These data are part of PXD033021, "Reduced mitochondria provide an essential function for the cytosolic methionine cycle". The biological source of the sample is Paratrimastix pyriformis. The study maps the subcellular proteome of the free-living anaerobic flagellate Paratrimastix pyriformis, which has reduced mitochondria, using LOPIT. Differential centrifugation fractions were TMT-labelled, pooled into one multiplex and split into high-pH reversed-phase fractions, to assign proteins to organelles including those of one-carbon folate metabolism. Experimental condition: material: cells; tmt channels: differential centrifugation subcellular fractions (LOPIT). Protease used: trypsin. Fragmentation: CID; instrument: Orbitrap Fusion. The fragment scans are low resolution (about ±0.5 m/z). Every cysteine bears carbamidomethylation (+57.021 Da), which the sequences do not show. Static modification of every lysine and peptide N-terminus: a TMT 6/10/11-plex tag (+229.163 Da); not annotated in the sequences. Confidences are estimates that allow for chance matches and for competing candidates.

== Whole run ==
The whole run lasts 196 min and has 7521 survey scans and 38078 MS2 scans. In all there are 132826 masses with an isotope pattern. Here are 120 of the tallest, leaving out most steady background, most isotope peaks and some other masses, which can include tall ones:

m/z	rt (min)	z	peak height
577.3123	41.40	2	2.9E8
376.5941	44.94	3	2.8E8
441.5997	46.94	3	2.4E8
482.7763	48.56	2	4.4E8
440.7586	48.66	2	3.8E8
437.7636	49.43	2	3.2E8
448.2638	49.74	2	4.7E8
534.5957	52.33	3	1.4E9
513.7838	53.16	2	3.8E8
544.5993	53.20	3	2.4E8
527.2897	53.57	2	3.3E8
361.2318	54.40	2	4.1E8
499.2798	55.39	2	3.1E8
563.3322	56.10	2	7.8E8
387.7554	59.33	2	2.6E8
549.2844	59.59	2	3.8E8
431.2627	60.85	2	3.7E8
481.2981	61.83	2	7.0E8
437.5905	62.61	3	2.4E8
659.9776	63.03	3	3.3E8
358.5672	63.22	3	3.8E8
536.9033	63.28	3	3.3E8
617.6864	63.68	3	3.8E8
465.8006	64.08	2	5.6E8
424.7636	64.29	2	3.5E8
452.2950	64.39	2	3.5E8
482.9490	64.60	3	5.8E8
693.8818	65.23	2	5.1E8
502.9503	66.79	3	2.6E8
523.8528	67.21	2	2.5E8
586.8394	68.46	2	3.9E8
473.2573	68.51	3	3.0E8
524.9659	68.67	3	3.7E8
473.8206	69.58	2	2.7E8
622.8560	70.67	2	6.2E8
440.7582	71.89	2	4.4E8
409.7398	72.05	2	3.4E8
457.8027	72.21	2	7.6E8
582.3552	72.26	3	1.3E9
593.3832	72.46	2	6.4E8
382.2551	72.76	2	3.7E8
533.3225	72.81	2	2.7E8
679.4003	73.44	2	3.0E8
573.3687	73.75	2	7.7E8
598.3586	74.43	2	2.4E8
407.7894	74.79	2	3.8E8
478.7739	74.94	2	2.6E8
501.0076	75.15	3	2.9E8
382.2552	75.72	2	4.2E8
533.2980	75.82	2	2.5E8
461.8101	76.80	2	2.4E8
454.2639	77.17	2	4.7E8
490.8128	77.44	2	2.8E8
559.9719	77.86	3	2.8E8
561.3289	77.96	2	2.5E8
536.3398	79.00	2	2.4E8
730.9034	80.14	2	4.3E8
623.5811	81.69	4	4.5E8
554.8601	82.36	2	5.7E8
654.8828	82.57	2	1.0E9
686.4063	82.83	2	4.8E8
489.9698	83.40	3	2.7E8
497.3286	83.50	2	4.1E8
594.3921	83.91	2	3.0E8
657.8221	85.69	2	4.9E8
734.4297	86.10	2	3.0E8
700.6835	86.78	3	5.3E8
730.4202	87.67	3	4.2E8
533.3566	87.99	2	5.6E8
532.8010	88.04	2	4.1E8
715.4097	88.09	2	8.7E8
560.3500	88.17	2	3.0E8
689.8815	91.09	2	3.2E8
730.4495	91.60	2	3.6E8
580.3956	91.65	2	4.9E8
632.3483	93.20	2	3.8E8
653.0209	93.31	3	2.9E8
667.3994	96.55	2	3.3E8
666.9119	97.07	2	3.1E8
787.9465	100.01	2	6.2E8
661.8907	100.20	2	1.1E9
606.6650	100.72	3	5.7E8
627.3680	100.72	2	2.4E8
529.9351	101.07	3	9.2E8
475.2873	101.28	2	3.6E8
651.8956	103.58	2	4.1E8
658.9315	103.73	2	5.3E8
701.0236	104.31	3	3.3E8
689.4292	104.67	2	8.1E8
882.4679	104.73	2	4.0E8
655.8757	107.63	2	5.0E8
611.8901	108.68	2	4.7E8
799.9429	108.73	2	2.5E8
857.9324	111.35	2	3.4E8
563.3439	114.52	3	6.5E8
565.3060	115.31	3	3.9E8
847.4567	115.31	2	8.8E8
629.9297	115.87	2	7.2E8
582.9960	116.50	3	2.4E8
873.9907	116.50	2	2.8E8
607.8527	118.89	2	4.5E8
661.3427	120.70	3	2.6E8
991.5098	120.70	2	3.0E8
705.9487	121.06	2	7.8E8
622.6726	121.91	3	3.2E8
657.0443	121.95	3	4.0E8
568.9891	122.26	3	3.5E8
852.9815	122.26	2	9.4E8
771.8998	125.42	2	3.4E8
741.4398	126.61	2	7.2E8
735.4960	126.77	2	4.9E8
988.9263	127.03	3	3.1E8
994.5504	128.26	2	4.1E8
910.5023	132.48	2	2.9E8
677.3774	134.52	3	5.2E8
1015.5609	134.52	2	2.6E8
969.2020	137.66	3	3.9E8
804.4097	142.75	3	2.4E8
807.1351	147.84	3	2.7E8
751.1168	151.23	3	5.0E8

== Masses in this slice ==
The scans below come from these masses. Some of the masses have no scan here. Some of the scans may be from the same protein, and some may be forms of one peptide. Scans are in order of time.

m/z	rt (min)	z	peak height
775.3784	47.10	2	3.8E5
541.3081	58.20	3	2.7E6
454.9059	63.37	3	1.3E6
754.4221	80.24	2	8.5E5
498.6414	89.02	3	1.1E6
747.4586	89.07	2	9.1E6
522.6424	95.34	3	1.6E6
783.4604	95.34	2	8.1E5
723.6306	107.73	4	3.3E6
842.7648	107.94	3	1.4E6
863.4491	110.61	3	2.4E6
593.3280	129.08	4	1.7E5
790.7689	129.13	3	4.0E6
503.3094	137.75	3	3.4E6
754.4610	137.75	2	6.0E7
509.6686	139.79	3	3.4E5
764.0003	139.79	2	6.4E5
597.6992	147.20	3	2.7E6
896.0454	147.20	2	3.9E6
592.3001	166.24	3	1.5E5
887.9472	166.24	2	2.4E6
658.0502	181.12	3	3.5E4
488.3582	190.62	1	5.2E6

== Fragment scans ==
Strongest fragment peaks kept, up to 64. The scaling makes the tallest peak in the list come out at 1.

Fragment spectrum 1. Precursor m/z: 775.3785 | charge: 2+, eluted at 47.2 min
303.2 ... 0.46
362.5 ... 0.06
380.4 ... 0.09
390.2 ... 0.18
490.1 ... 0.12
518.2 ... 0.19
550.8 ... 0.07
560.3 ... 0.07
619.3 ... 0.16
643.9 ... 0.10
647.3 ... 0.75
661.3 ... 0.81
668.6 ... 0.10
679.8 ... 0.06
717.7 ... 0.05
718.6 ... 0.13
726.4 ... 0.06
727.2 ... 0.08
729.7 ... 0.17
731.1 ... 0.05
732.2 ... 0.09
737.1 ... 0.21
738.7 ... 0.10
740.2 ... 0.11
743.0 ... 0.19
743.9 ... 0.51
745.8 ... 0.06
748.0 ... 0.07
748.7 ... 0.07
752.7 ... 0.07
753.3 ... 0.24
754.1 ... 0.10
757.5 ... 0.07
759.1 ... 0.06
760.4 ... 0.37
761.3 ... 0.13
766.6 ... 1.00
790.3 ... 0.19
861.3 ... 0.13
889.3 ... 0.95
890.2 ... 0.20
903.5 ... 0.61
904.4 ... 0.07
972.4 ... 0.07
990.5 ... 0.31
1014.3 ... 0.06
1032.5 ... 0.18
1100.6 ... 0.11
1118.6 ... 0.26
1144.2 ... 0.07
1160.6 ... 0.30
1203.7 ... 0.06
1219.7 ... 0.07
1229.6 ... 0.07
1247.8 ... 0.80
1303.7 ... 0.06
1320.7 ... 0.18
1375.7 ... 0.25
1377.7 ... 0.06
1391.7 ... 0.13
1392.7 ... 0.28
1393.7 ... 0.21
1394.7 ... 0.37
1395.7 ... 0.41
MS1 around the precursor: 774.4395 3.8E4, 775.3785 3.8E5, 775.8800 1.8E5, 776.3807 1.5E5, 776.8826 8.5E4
Call: CQELETQEQR (99%)
From: non-specific serine/threonine protein kinase (PAPYR_7445, A0ABQ8UD33)
Fragment ions: y2 = 303.2, y4 = 560.3, y5 = 661.3, y6 = 790.3, y7 = 903.5, y8 = 1032.5, y9 = 1160.6, b1 = 390.2, b2 = 518.2, b3 = 647.3, b4 = 760.4, b5 = 889.3, b6 = 990.5, b7 = 1118.6, b8 = 1247.8, b9 = 1375.7, b6-H2O = 972.4, b7-H2O = 1100.6, b8-H2O = 1229.6, a3 = 619.3, a8 = 1219.7, prec-H2O++ = 766.6, b4 13C = 761.3, b5 13C = 890.2, y7 13C = 904.4

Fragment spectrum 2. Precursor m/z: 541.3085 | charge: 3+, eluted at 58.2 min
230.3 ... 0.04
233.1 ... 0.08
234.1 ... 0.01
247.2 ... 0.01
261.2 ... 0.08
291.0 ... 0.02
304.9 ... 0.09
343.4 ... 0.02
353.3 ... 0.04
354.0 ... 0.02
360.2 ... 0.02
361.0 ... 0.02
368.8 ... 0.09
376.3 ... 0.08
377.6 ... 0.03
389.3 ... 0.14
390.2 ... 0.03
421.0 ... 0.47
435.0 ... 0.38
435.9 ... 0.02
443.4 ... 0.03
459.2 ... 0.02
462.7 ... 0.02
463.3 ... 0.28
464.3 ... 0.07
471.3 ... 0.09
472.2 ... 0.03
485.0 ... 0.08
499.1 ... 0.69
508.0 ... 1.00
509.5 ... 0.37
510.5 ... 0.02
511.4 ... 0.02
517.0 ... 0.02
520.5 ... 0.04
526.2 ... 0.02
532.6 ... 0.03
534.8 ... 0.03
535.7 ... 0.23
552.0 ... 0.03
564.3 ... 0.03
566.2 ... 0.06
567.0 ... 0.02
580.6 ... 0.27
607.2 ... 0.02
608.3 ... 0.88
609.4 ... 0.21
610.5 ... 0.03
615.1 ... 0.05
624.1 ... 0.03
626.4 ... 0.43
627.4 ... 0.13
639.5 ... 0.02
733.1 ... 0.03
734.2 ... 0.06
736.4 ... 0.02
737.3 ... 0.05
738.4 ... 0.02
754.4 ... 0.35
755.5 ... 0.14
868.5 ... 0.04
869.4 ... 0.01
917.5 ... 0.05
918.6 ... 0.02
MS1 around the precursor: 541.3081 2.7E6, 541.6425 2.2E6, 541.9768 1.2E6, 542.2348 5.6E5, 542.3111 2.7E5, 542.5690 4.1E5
Call: IQHPYQYSK (99%)
From: non-specific serine/threonine protein kinase (PAPYR_7445, A0ABQ8UD33)
Fragment ions: y1 = 376.3, y2 = 463.3, y3 = 626.4, y4 = 754.4, y5 = 917.5, y5++ = 459.2, y6++ = 508.0, b1 = 343.4, b2 = 471.3, b3 = 608.3, b3++ = 304.9, b4++ = 353.3, b5 = 868.5, b5++ = 435.0, b6++ = 499.1, b7++ = 580.6, y4-H2O++ = 368.8, a2 = 443.4, y2 13C = 464.3, b2 13C = 472.2, y3 13C = 627.4, y4 13C = 755.5, b5 13C = 869.4, y5 13C = 918.6

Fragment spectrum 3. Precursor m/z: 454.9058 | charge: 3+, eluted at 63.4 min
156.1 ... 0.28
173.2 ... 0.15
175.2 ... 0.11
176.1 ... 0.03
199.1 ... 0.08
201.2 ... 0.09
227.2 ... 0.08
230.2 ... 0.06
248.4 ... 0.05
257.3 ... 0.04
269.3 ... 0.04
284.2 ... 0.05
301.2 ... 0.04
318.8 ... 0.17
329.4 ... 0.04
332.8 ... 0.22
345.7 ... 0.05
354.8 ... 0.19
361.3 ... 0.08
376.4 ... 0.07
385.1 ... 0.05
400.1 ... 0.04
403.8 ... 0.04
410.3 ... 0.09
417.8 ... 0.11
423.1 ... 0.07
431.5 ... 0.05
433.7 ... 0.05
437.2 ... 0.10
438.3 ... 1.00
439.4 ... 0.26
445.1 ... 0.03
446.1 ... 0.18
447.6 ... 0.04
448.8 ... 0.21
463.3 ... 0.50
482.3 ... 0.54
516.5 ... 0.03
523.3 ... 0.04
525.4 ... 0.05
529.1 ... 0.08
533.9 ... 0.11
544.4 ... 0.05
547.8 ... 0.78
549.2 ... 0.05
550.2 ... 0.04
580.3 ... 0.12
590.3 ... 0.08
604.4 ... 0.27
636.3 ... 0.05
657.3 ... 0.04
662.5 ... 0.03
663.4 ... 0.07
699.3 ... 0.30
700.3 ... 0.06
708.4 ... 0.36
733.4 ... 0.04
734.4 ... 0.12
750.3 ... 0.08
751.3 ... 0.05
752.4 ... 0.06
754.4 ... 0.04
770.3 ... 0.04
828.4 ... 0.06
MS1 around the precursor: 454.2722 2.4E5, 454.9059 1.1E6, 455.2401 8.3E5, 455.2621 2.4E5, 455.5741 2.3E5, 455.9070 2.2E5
Call: AHPEGIEMIH (99%)
From: V-type proton ATPase subunit H (PAPYR_4911, A0ABQ8UIR4)
Fragment ions: y1 = 156.1, y2 = 269.3, y4 = 529.1, y6 = 699.3, y7 = 828.4, y8++ = 463.3, b1 = 301.2, b2 = 438.3, b4++ = 332.8, b5++ = 361.3, b6++ = 417.8, b7++ = 482.3, b8++ = 547.8, b9++ = 604.4, a2 = 410.3, b2 13C = 439.4, y6 13C = 700.3

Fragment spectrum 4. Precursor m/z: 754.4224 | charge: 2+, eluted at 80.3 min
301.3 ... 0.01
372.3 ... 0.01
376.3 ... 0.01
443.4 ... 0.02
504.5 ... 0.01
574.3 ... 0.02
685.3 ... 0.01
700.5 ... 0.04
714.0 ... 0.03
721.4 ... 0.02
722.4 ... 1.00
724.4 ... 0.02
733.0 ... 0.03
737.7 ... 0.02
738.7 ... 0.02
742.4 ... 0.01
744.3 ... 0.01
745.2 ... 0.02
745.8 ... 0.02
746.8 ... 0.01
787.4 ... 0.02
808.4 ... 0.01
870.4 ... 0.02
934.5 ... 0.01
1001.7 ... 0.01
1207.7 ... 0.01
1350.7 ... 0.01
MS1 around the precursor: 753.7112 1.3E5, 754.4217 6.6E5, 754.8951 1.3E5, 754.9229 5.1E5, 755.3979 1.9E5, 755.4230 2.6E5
Call: AAAMM[+15.9949]SPLNK (90%)
From: V-type proton ATPase subunit H (PAPYR_4911, A0ABQ8UIR4)
Fragment ions: y1 = 376.3, y4 = 700.5, y5 = 787.4, b4 = 574.3, b5 = 721.4

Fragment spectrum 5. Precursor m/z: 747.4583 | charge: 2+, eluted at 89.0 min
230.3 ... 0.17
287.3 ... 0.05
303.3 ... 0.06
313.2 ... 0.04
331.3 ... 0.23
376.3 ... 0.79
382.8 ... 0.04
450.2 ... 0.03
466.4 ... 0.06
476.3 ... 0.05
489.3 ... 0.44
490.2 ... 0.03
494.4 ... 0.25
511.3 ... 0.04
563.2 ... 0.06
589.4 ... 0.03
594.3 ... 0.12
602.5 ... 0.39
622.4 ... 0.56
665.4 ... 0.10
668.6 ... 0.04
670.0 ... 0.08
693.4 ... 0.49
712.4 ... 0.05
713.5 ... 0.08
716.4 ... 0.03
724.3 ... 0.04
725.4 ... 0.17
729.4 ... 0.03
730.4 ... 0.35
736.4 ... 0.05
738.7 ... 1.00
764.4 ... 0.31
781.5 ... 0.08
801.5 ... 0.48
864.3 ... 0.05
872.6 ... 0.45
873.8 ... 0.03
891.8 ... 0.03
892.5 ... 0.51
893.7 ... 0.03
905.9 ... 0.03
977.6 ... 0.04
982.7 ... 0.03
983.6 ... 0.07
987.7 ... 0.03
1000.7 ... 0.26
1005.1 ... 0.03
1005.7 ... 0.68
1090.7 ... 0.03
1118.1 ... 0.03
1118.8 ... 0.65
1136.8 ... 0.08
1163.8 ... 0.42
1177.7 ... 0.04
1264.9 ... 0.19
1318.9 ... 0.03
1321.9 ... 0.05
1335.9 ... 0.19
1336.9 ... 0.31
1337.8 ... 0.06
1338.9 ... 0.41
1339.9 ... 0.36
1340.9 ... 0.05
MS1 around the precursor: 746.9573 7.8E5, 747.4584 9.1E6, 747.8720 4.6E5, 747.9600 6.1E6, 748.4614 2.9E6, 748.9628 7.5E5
Call: TYQAAQLIK (99%)
From: non-specific serine/threonine protein kinase (PAPYR_7445, A0ABQ8UD33)
Fragment ions: y1 = 376.3, y2 = 489.3, y3 = 602.5, y4 = 730.4, y5 = 801.5, y6 = 872.6, y7 = 1000.7, y8 = 1163.8, b1 = 331.3, b2 = 494.4, b3 = 622.4, b4 = 693.4, b5 = 764.4, b6 = 892.5, b7 = 1005.7, b8 = 1118.8, y4-NH3 = 713.5, y7-NH3 = 983.6, b2-H2O = 476.3, b7-H2O = 987.7, a1 = 303.3, a2 = 466.4, a3 = 594.3, a4 = 665.4, a5 = 736.4, a7 = 977.6, a8 = 1090.7, prec-H2O++ = 738.7, y2 13C = 490.2, b6 13C = 893.7

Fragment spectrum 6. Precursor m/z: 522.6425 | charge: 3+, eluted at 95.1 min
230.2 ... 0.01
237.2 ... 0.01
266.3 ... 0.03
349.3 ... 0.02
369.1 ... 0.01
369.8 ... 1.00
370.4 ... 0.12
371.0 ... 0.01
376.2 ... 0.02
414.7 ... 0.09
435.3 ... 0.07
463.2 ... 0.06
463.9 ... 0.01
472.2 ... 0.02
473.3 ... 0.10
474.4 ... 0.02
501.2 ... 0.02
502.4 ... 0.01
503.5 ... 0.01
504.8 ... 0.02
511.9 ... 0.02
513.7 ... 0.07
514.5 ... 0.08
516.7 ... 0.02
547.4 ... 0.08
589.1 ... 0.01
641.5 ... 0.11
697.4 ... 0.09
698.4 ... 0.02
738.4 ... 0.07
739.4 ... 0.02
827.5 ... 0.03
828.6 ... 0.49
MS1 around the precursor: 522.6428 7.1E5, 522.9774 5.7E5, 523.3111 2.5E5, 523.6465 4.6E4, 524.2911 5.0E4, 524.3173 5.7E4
Call: EIPQMPPAPK (99%)
From: V-type proton ATPase subunit H (PAPYR_4911, A0ABQ8UIR4)
Fragment ions: y2 = 473.3, y4 = 641.5, y5 = 738.4, y5++ = 369.8, y6++ = 435.3, b2 = 472.2, b4 = 697.4, b4++ = 349.3, b5++ = 414.7, b6++ = 463.2, b8++ = 547.4, y2 13C = 474.4, b4 13C = 698.4, y5 13C = 739.4

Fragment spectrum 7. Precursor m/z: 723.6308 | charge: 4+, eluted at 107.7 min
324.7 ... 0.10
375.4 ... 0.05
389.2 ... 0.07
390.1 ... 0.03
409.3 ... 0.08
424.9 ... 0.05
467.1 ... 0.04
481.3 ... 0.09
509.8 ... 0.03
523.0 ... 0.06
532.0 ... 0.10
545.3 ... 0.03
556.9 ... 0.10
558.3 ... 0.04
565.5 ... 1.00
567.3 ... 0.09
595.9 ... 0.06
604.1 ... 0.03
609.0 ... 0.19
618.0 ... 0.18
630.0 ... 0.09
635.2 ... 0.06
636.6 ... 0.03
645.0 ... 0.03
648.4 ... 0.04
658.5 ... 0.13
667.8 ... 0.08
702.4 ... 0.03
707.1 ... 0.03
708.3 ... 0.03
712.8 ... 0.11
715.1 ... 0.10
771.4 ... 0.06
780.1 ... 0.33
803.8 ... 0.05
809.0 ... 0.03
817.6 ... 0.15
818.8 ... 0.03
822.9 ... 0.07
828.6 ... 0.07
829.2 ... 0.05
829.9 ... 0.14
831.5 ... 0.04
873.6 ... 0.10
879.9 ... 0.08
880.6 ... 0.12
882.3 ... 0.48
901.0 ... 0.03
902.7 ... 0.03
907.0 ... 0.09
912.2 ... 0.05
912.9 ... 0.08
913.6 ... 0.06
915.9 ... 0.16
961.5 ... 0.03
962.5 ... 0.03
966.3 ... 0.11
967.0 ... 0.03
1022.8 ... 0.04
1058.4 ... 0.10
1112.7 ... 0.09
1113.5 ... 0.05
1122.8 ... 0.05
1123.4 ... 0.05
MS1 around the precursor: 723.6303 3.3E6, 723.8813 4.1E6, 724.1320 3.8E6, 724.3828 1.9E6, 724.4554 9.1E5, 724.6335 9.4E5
Call: FRDEALTATVNWEPLQRPEYAR (99%)
From: non-specific serine/threonine protein kinase (PAPYR_7445, A0ABQ8UD33)
Fragment ions: y3 = 409.3, y5 = 635.2, y9++ = 565.5, y10++ = 630.0, y12++ = 780.1, y13++ = 829.9, y14++ = 879.9, y15++ = 915.9, y16++ = 966.3, y17++ = 1022.8, y18++ = 1058.4, y19++ = 1122.8, b3 = 648.4, b3++ = 324.7, b6 = 961.5, b6++ = 481.3, b7++ = 532.0, b8++ = 567.3, b9++ = 618.0, b10++ = 667.8, b12++ = 817.6, b13++ = 882.3, y9-NH3 = 1112.7, b5-NH3 = 831.5, y9-NH3 13C = 1113.5

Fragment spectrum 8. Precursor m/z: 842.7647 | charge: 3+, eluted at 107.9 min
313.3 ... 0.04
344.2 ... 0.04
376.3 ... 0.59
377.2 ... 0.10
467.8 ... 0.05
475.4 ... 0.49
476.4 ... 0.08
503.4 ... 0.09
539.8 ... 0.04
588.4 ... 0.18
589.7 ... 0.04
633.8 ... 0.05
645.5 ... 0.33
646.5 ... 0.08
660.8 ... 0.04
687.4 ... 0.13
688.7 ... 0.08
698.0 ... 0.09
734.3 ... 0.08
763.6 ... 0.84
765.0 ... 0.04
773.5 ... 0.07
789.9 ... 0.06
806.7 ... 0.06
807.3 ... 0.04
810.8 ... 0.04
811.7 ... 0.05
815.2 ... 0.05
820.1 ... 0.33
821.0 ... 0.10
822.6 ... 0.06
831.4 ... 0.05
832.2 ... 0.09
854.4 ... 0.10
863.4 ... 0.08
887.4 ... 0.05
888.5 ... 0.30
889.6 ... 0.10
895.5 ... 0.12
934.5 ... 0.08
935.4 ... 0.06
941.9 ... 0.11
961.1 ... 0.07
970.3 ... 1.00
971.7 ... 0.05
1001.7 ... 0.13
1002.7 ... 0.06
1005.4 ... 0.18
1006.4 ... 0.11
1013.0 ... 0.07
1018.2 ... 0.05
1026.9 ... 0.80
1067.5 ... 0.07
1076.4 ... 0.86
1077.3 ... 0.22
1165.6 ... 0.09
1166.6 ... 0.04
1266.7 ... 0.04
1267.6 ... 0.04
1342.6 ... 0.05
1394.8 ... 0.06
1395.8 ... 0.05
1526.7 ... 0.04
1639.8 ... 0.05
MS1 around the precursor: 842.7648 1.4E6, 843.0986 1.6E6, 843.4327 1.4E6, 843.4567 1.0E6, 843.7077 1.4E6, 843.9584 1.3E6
Call: NM[+15.9949]SGVEAACTQMIDQGLVK (99%)
From: V-type proton ATPase subunit H (PAPYR_4911, A0ABQ8UIR4)
Fragment ions: y1 = 376.3, y2 = 475.4, y3 = 588.4, y4 = 645.5, y5 = 773.5, y6 = 888.5, y7 = 1001.7, y13++ = 832.2, b1 = 344.2, b5 = 734.3, b6 = 863.4, b7 = 934.5, b8 = 1005.4, b8++ = 503.4, b9 = 1165.6, b10 = 1266.7, b10++ = 633.8, b11 = 1394.8, b11++ = 698.0, b12++ = 763.6, b13++ = 820.1, b15++ = 941.9, b16++ = 970.3, b17++ = 1026.9, b18++ = 1076.4, b11-H2O++ = 688.7, b16-H2O++ = 961.1, y1 13C = 377.2, y2 13C = 476.4, y4 13C = 646.5, y6 13C = 889.6, b7 13C = 935.4, y7 13C = 1002.7, b8 13C = 1006.4, b9 13C = 1166.6, b10 13C = 1267.6, b11 13C = 1395.8

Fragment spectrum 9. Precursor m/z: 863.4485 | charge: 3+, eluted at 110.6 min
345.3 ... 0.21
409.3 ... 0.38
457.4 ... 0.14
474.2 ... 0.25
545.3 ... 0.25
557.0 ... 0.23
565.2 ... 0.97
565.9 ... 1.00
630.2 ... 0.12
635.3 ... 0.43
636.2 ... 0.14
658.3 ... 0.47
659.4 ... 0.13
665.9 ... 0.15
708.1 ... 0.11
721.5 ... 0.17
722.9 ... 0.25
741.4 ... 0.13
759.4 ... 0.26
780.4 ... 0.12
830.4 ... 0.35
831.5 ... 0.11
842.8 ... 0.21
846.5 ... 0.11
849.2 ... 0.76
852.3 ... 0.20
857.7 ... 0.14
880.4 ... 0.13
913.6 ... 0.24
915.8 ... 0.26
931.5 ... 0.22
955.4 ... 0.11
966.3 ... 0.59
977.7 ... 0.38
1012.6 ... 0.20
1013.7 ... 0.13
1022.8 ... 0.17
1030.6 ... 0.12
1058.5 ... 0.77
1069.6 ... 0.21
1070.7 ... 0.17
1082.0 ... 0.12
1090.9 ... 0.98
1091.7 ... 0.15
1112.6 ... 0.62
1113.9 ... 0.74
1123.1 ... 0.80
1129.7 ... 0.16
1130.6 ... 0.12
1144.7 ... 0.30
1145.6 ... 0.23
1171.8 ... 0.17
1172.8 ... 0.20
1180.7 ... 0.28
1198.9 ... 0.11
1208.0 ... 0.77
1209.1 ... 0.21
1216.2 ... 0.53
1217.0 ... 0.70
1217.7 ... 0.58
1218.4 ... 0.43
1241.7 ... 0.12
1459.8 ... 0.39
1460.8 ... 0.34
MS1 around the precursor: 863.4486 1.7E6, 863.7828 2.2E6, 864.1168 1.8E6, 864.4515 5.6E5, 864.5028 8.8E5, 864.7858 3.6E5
Relative to scan 7, the neutral mass is about 303.17 Da lighter. The peaks in common include scan 7's y9++, y10++, y14++, y15++, y16++, y17++, y18++ and y19++. Shifted by that mass, divided by the ion's charge: that scan's b3 to 345.3 (b1 here), b6 to 658.3 (b4 here), b12++ to 665.9 (b10++ here).
Call: DEALTATVNWEPLQRPEYAR (99%)
From: non-specific serine/threonine protein kinase (PAPYR_7445, A0ABQ8UD33)
Fragment ions: y3 = 409.3, y5 = 635.3, y9 = 1129.7, y9++ = 565.2, y10++ = 630.2, y11++ = 722.9, y14++ = 880.4, y15++ = 915.8, y16++ = 966.3, y17++ = 1022.8, y18++ = 1058.5, y19++ = 1123.1, b1 = 345.3, b2 = 474.2, b3 = 545.3, b4 = 658.3, b5 = 759.4, b6 = 830.4, b7 = 931.5, b8 = 1030.6, b9 = 1144.7, b10++ = 665.9, b11 = 1459.8, b15++ = 977.7, b17++ = 1090.9, b19++ = 1208.0, b5-H2O = 741.4, b7-H2O = 913.6, b8-H2O = 1012.6, b11-H2O++ = 721.5, prec-H2O+++ = 857.7, y5 13C = 636.2, b4 13C = 659.4, b6 13C = 831.5, b8-H2O 13C = 1013.7, y9 13C = 1130.6, b9 13C = 1145.6, b11 13C = 1460.8

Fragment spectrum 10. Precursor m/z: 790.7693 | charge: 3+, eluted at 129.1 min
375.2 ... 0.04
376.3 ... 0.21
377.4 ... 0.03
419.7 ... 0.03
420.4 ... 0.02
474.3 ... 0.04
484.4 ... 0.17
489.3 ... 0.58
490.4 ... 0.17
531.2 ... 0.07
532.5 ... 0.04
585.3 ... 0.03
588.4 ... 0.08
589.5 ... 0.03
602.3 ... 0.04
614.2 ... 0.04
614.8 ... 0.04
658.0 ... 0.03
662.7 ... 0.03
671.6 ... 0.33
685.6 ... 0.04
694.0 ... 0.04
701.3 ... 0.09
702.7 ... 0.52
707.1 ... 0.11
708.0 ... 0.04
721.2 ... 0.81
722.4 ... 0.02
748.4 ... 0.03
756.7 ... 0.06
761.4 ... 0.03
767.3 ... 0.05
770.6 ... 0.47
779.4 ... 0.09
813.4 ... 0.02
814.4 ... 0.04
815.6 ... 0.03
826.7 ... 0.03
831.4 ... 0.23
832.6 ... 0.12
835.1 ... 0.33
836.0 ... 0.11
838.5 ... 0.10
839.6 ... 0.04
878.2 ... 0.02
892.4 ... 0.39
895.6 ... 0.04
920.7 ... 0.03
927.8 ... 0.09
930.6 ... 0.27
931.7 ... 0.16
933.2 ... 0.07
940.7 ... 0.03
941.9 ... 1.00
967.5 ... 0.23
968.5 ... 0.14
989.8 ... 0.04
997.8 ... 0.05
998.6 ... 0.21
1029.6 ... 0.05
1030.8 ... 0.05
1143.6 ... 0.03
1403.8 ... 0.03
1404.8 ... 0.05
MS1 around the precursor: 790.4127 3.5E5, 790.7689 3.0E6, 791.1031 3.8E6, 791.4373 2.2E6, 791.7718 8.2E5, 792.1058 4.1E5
Call: WDAVHEPYNVVENVLK (99%)
From: non-specific serine/threonine protein kinase (PAPYR_7445, A0ABQ8UD33)
Fragment ions: y1 = 376.3, y2 = 489.3, y3 = 588.4, y5 = 831.4, y6 = 930.6, y7 = 1029.6, y8 = 1143.6, y10 = 1403.8, y14++ = 920.7, b2 = 531.2, b3 = 602.3, b4 = 701.3, b5 = 838.5, b5++ = 419.7, b6 = 967.5, b6++ = 484.4, b9++ = 671.6, b10++ = 721.2, b11++ = 770.6, b12++ = 835.1, b13++ = 892.4, b14++ = 941.9, y5-H2O = 813.4, y10++ or y4 = 702.7, y1 13C = 377.4, y2 13C = 490.4, y3 13C = 589.5, y5 13C = 832.6, b5 13C = 839.6, y6 13C = 931.7, b6 13C = 968.5

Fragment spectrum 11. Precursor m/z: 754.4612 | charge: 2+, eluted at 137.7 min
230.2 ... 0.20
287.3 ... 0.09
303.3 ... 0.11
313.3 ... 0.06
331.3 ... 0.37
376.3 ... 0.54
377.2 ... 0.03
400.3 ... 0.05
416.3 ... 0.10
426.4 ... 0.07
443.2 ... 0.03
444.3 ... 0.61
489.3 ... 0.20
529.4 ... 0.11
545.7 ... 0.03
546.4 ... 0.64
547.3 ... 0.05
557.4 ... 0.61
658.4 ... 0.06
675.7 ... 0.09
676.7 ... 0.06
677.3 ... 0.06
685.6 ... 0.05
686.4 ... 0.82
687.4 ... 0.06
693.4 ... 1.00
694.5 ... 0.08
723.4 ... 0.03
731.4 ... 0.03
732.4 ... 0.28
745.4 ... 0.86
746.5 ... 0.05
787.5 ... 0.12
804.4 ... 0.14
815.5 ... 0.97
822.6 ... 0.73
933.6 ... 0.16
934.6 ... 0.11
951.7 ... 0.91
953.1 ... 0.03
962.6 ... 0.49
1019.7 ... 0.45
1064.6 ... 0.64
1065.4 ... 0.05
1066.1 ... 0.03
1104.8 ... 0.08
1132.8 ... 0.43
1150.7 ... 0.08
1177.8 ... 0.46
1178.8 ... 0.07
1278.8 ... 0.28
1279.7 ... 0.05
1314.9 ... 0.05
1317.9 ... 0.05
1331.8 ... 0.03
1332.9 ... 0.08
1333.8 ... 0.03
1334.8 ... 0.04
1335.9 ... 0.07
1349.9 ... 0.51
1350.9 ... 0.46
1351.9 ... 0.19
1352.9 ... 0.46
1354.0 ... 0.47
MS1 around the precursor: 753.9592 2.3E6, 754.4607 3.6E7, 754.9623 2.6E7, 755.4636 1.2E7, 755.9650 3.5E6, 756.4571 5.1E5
Call: TLLEEFGLK (99%)
From: V-type proton ATPase subunit H (PAPYR_4911, A0ABQ8UIR4)
Fragment ions: y1 = 376.3, y2 = 489.3, y3 = 546.4, y4 = 693.4, y5 = 822.6, y6 = 951.7, y7 = 1064.6, y8 = 1177.8, b1 = 331.3, b2 = 444.3, b3 = 557.4, b4 = 686.4, b5 = 815.5, b6 = 962.6, b7 = 1019.7, b8 = 1132.8, y5-H2O = 804.4, y6-H2O = 933.6, b2-H2O = 426.4, a1 = 303.3, a2 = 416.3, a4 = 658.4, a5 = 787.5, a8 = 1104.8, a3 or y3-NH3 = 529.4, prec-H2O++ = 745.4, y1 13C = 377.2, y3 13C = 547.3, b4 13C = 687.4, y4 13C = 694.5, y6-H2O 13C = 934.6, y8 13C = 1178.8

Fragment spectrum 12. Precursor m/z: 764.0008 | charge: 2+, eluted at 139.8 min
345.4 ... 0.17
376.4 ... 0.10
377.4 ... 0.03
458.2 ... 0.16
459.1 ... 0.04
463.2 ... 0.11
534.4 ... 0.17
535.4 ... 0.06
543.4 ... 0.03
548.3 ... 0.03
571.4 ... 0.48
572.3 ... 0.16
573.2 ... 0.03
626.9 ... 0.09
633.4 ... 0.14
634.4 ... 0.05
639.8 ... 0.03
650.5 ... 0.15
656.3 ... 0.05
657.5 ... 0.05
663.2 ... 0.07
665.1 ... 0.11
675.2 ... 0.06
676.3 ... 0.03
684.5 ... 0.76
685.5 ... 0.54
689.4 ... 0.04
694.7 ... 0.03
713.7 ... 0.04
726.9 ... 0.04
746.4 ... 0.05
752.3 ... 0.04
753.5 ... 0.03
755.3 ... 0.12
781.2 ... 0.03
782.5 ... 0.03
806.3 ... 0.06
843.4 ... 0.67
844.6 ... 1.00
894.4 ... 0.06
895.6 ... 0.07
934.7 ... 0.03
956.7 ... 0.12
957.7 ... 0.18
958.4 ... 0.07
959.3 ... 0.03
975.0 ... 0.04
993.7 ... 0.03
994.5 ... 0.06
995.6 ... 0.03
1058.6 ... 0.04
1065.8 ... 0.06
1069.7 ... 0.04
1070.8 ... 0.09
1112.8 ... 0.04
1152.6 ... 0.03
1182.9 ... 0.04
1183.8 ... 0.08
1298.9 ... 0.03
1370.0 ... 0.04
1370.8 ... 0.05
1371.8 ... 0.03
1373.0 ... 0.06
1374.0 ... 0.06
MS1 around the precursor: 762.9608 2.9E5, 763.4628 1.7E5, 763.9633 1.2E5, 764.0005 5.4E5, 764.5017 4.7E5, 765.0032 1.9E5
Call: DLLLPLVASK (99%)
From: V-type proton ATPase subunit H (PAPYR_4911, A0ABQ8UIR4)
Fragment ions: y1 = 376.4, y2 = 463.2, y3 = 534.4, y4 = 633.4, y5 = 746.4, y6 = 843.4, y7 = 956.7, y8 = 1069.7, y9 = 1182.9, b1 = 345.4, b2 = 458.2, b3 = 571.4, b4 = 684.5, b6 = 894.4, b7 = 993.7, a3 = 543.4, prec-H2O++ = 755.3, y1 13C = 377.4, b2 13C = 459.1, b3 13C = 572.3, y4 13C = 634.4

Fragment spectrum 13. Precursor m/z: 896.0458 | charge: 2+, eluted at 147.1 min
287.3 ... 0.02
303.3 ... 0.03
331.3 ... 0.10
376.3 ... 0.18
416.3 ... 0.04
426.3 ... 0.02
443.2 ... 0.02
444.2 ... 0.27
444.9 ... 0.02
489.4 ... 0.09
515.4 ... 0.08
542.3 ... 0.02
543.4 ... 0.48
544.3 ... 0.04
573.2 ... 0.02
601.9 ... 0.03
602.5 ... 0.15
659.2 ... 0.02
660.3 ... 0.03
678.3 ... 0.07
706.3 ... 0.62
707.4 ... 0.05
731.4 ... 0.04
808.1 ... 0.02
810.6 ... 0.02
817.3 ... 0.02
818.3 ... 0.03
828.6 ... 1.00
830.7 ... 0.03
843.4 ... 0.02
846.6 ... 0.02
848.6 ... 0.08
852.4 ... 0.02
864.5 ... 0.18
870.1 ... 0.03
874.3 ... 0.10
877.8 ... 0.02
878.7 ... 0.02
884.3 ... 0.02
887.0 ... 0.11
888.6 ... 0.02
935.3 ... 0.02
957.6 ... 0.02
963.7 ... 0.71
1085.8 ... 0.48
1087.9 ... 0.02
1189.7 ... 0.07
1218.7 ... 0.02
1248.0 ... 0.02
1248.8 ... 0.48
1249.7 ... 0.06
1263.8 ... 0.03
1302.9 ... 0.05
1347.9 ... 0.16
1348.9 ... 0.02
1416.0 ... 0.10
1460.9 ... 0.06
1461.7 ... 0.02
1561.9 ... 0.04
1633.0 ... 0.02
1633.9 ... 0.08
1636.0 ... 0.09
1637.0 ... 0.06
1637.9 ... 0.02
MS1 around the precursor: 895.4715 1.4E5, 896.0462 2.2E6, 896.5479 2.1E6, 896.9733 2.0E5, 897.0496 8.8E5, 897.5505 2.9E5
Call: TLVYWAPELLK (99%)
From: non-specific serine/threonine protein kinase (PAPYR_7445, A0ABQ8UD33)
Fragment ions: y1 = 376.3, y2 = 489.4, y3 = 602.5, y5 = 828.6, y7 = 1085.8, y8 = 1248.8, y9 = 1347.9, y10 = 1460.9, b1 = 331.3, b2 = 444.2, b4 = 706.3, b6 = 963.7, b8 = 1189.7, b9 = 1302.9, b10 = 1416.0, y5-H2O = 810.6, b2-H2O = 426.3, a1 = 303.3, a2 = 416.3, a3 = 515.4, a5 = 864.5, b3 or y7++ = 543.4, prec-H2O++ = 887.0, b4 13C = 707.4, y8 13C = 1249.7, y9 13C = 1348.9

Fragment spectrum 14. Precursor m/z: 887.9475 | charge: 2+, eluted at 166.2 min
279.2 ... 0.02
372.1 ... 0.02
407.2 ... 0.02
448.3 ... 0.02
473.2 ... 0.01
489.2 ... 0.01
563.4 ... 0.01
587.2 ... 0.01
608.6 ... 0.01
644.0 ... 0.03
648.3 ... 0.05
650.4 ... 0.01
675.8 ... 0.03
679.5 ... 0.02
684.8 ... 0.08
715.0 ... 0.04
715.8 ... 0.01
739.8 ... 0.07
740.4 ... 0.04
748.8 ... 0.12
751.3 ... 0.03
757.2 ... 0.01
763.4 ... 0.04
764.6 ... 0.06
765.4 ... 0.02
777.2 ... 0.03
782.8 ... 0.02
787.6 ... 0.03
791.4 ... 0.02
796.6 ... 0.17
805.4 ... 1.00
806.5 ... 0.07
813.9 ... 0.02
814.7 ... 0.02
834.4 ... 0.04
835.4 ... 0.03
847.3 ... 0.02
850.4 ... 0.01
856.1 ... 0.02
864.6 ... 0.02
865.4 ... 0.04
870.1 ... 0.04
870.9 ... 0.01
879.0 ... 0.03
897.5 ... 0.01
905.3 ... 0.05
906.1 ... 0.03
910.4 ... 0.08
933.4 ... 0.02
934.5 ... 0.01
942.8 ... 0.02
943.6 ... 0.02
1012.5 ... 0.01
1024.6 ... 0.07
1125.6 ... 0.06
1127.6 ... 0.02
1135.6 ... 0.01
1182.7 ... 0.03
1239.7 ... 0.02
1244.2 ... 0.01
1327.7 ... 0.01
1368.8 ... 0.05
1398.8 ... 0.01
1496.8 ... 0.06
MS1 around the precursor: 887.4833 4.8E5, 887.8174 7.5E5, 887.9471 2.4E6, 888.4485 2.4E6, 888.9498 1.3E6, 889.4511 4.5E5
Call: FASLDFNTGGEQIF (99%)
From: V-type proton ATPase subunit H (PAPYR_4911, A0ABQ8UIR4)
Fragment ions: y7 = 751.3, y8 = 865.4, y10 = 1127.6, b4 = 648.3, b5 = 763.4, b6 = 910.4, b7 = 1024.6, b8 = 1125.6, b9 = 1182.7, b11 = 1368.8, b12 = 1496.8, prec-H2O++ = 879.0

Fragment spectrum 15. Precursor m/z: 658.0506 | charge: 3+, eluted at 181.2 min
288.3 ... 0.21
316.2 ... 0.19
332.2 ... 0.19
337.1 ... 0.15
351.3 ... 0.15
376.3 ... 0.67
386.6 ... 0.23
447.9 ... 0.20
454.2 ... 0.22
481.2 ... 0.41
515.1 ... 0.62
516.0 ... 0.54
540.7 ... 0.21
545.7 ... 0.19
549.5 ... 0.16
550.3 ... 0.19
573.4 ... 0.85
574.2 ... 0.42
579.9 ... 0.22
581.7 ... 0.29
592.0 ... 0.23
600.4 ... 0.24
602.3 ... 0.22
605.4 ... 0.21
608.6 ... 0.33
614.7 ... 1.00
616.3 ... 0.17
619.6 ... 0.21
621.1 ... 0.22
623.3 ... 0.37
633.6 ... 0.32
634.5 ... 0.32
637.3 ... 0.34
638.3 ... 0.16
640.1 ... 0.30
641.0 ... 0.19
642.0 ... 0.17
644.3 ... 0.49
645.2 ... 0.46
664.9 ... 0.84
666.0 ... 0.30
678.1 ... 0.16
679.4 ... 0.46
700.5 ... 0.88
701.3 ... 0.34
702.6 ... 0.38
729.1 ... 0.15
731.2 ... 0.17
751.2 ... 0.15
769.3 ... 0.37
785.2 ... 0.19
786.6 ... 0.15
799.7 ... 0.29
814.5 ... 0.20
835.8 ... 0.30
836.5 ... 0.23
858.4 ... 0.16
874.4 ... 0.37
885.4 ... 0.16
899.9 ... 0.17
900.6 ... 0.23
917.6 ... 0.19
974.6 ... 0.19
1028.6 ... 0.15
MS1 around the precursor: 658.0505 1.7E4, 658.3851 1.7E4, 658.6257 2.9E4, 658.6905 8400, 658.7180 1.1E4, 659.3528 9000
Call: TLVLLMEEGIAGDLLR (90%)
From: non-specific serine/threonine protein kinase (PAPYR_7445, A0ABQ8UD33)
Fragment ions: y5 = 573.4, y6 = 644.3, y8 = 814.5, y11++ = 602.3, b5 = 769.3, b6 = 900.6, b8++ = 579.9, b9++ = 608.6, b10++ = 664.9, b11++ = 700.5, b12++ = 729.1, b13++ = 786.6, y5 13C = 574.2

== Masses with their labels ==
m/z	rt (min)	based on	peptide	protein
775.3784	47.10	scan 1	CQELETQEQR	non-specific serine/threonine protein kinase (A0ABQ8UD33)
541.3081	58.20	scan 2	IQHPYQYSK	non-specific serine/threonine protein kinase (A0ABQ8UD33)
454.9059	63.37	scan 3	AHPEGIEMIH	V-type proton ATPase subunit H (A0ABQ8UIR4)
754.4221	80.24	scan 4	AAAMM[+15.9949]SPLNK	V-type proton ATPase subunit H (A0ABQ8UIR4)
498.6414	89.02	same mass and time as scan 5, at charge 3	TYQAAQLIK	non-specific serine/threonine protein kinase (A0ABQ8UD33)
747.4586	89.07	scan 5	TYQAAQLIK	non-specific serine/threonine protein kinase (A0ABQ8UD33)
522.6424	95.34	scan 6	EIPQMPPAPK	V-type proton ATPase subunit H (A0ABQ8UIR4)
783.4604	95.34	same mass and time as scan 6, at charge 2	EIPQMPPAPK	V-type proton ATPase subunit H (A0ABQ8UIR4)
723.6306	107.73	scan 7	FRDEALTATVNWEPLQRPEYAR	non-specific serine/threonine protein kinase (A0ABQ8UD33)
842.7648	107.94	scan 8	NM[+15.9949]SGVEAACTQMIDQGLVK	V-type proton ATPase subunit H (A0ABQ8UIR4)
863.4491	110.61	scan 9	DEALTATVNWEPLQRPEYAR	non-specific serine/threonine protein kinase (A0ABQ8UD33)
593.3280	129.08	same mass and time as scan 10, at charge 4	WDAVHEPYNVVENVLK	non-specific serine/threonine protein kinase (A0ABQ8UD33)
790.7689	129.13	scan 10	WDAVHEPYNVVENVLK	non-specific serine/threonine protein kinase (A0ABQ8UD33)
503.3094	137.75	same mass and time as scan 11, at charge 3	TLLEEFGLK	V-type proton ATPase subunit H (A0ABQ8UIR4)
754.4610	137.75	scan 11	TLLEEFGLK	V-type proton ATPase subunit H (A0ABQ8UIR4)
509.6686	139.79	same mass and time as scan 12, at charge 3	DLLLPLVASK	V-type proton ATPase subunit H (A0ABQ8UIR4)
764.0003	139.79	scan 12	DLLLPLVASK	V-type proton ATPase subunit H (A0ABQ8UIR4)
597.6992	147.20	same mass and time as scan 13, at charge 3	TLVYWAPELLK	non-specific serine/threonine protein kinase (A0ABQ8UD33)
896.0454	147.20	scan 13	TLVYWAPELLK	non-specific serine/threonine protein kinase (A0ABQ8UD33)
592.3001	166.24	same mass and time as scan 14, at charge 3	FASLDFNTGGEQIF	V-type proton ATPase subunit H (A0ABQ8UIR4)
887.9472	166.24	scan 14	FASLDFNTGGEQIF	V-type proton ATPase subunit H (A0ABQ8UIR4)
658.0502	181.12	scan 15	TLVLLMEEGIAGDLLR	non-specific serine/threonine protein kinase (A0ABQ8UD33)
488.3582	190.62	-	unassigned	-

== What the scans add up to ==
- Scans 1, 2, 5, 7, 9, 10, 13 and 15: 8 peptides of non-specific serine/threonine protein kinase (PAPYR_7445, A0ABQ8UD33). These scans cover residues 441-456, 586-596, 631-652, 702-710, 939-948 and 995-1019 of its 1125 residues.
- Scans 3, 4, 6, 8, 11, 12 and 14: 7 peptides of V-type proton ATPase subunit H (PAPYR_4911, A0ABQ8UIR4). These scans cover residues 55-68, 97-106, 203-212, 271-289, 398-406 and 458-477 of its 478 residues.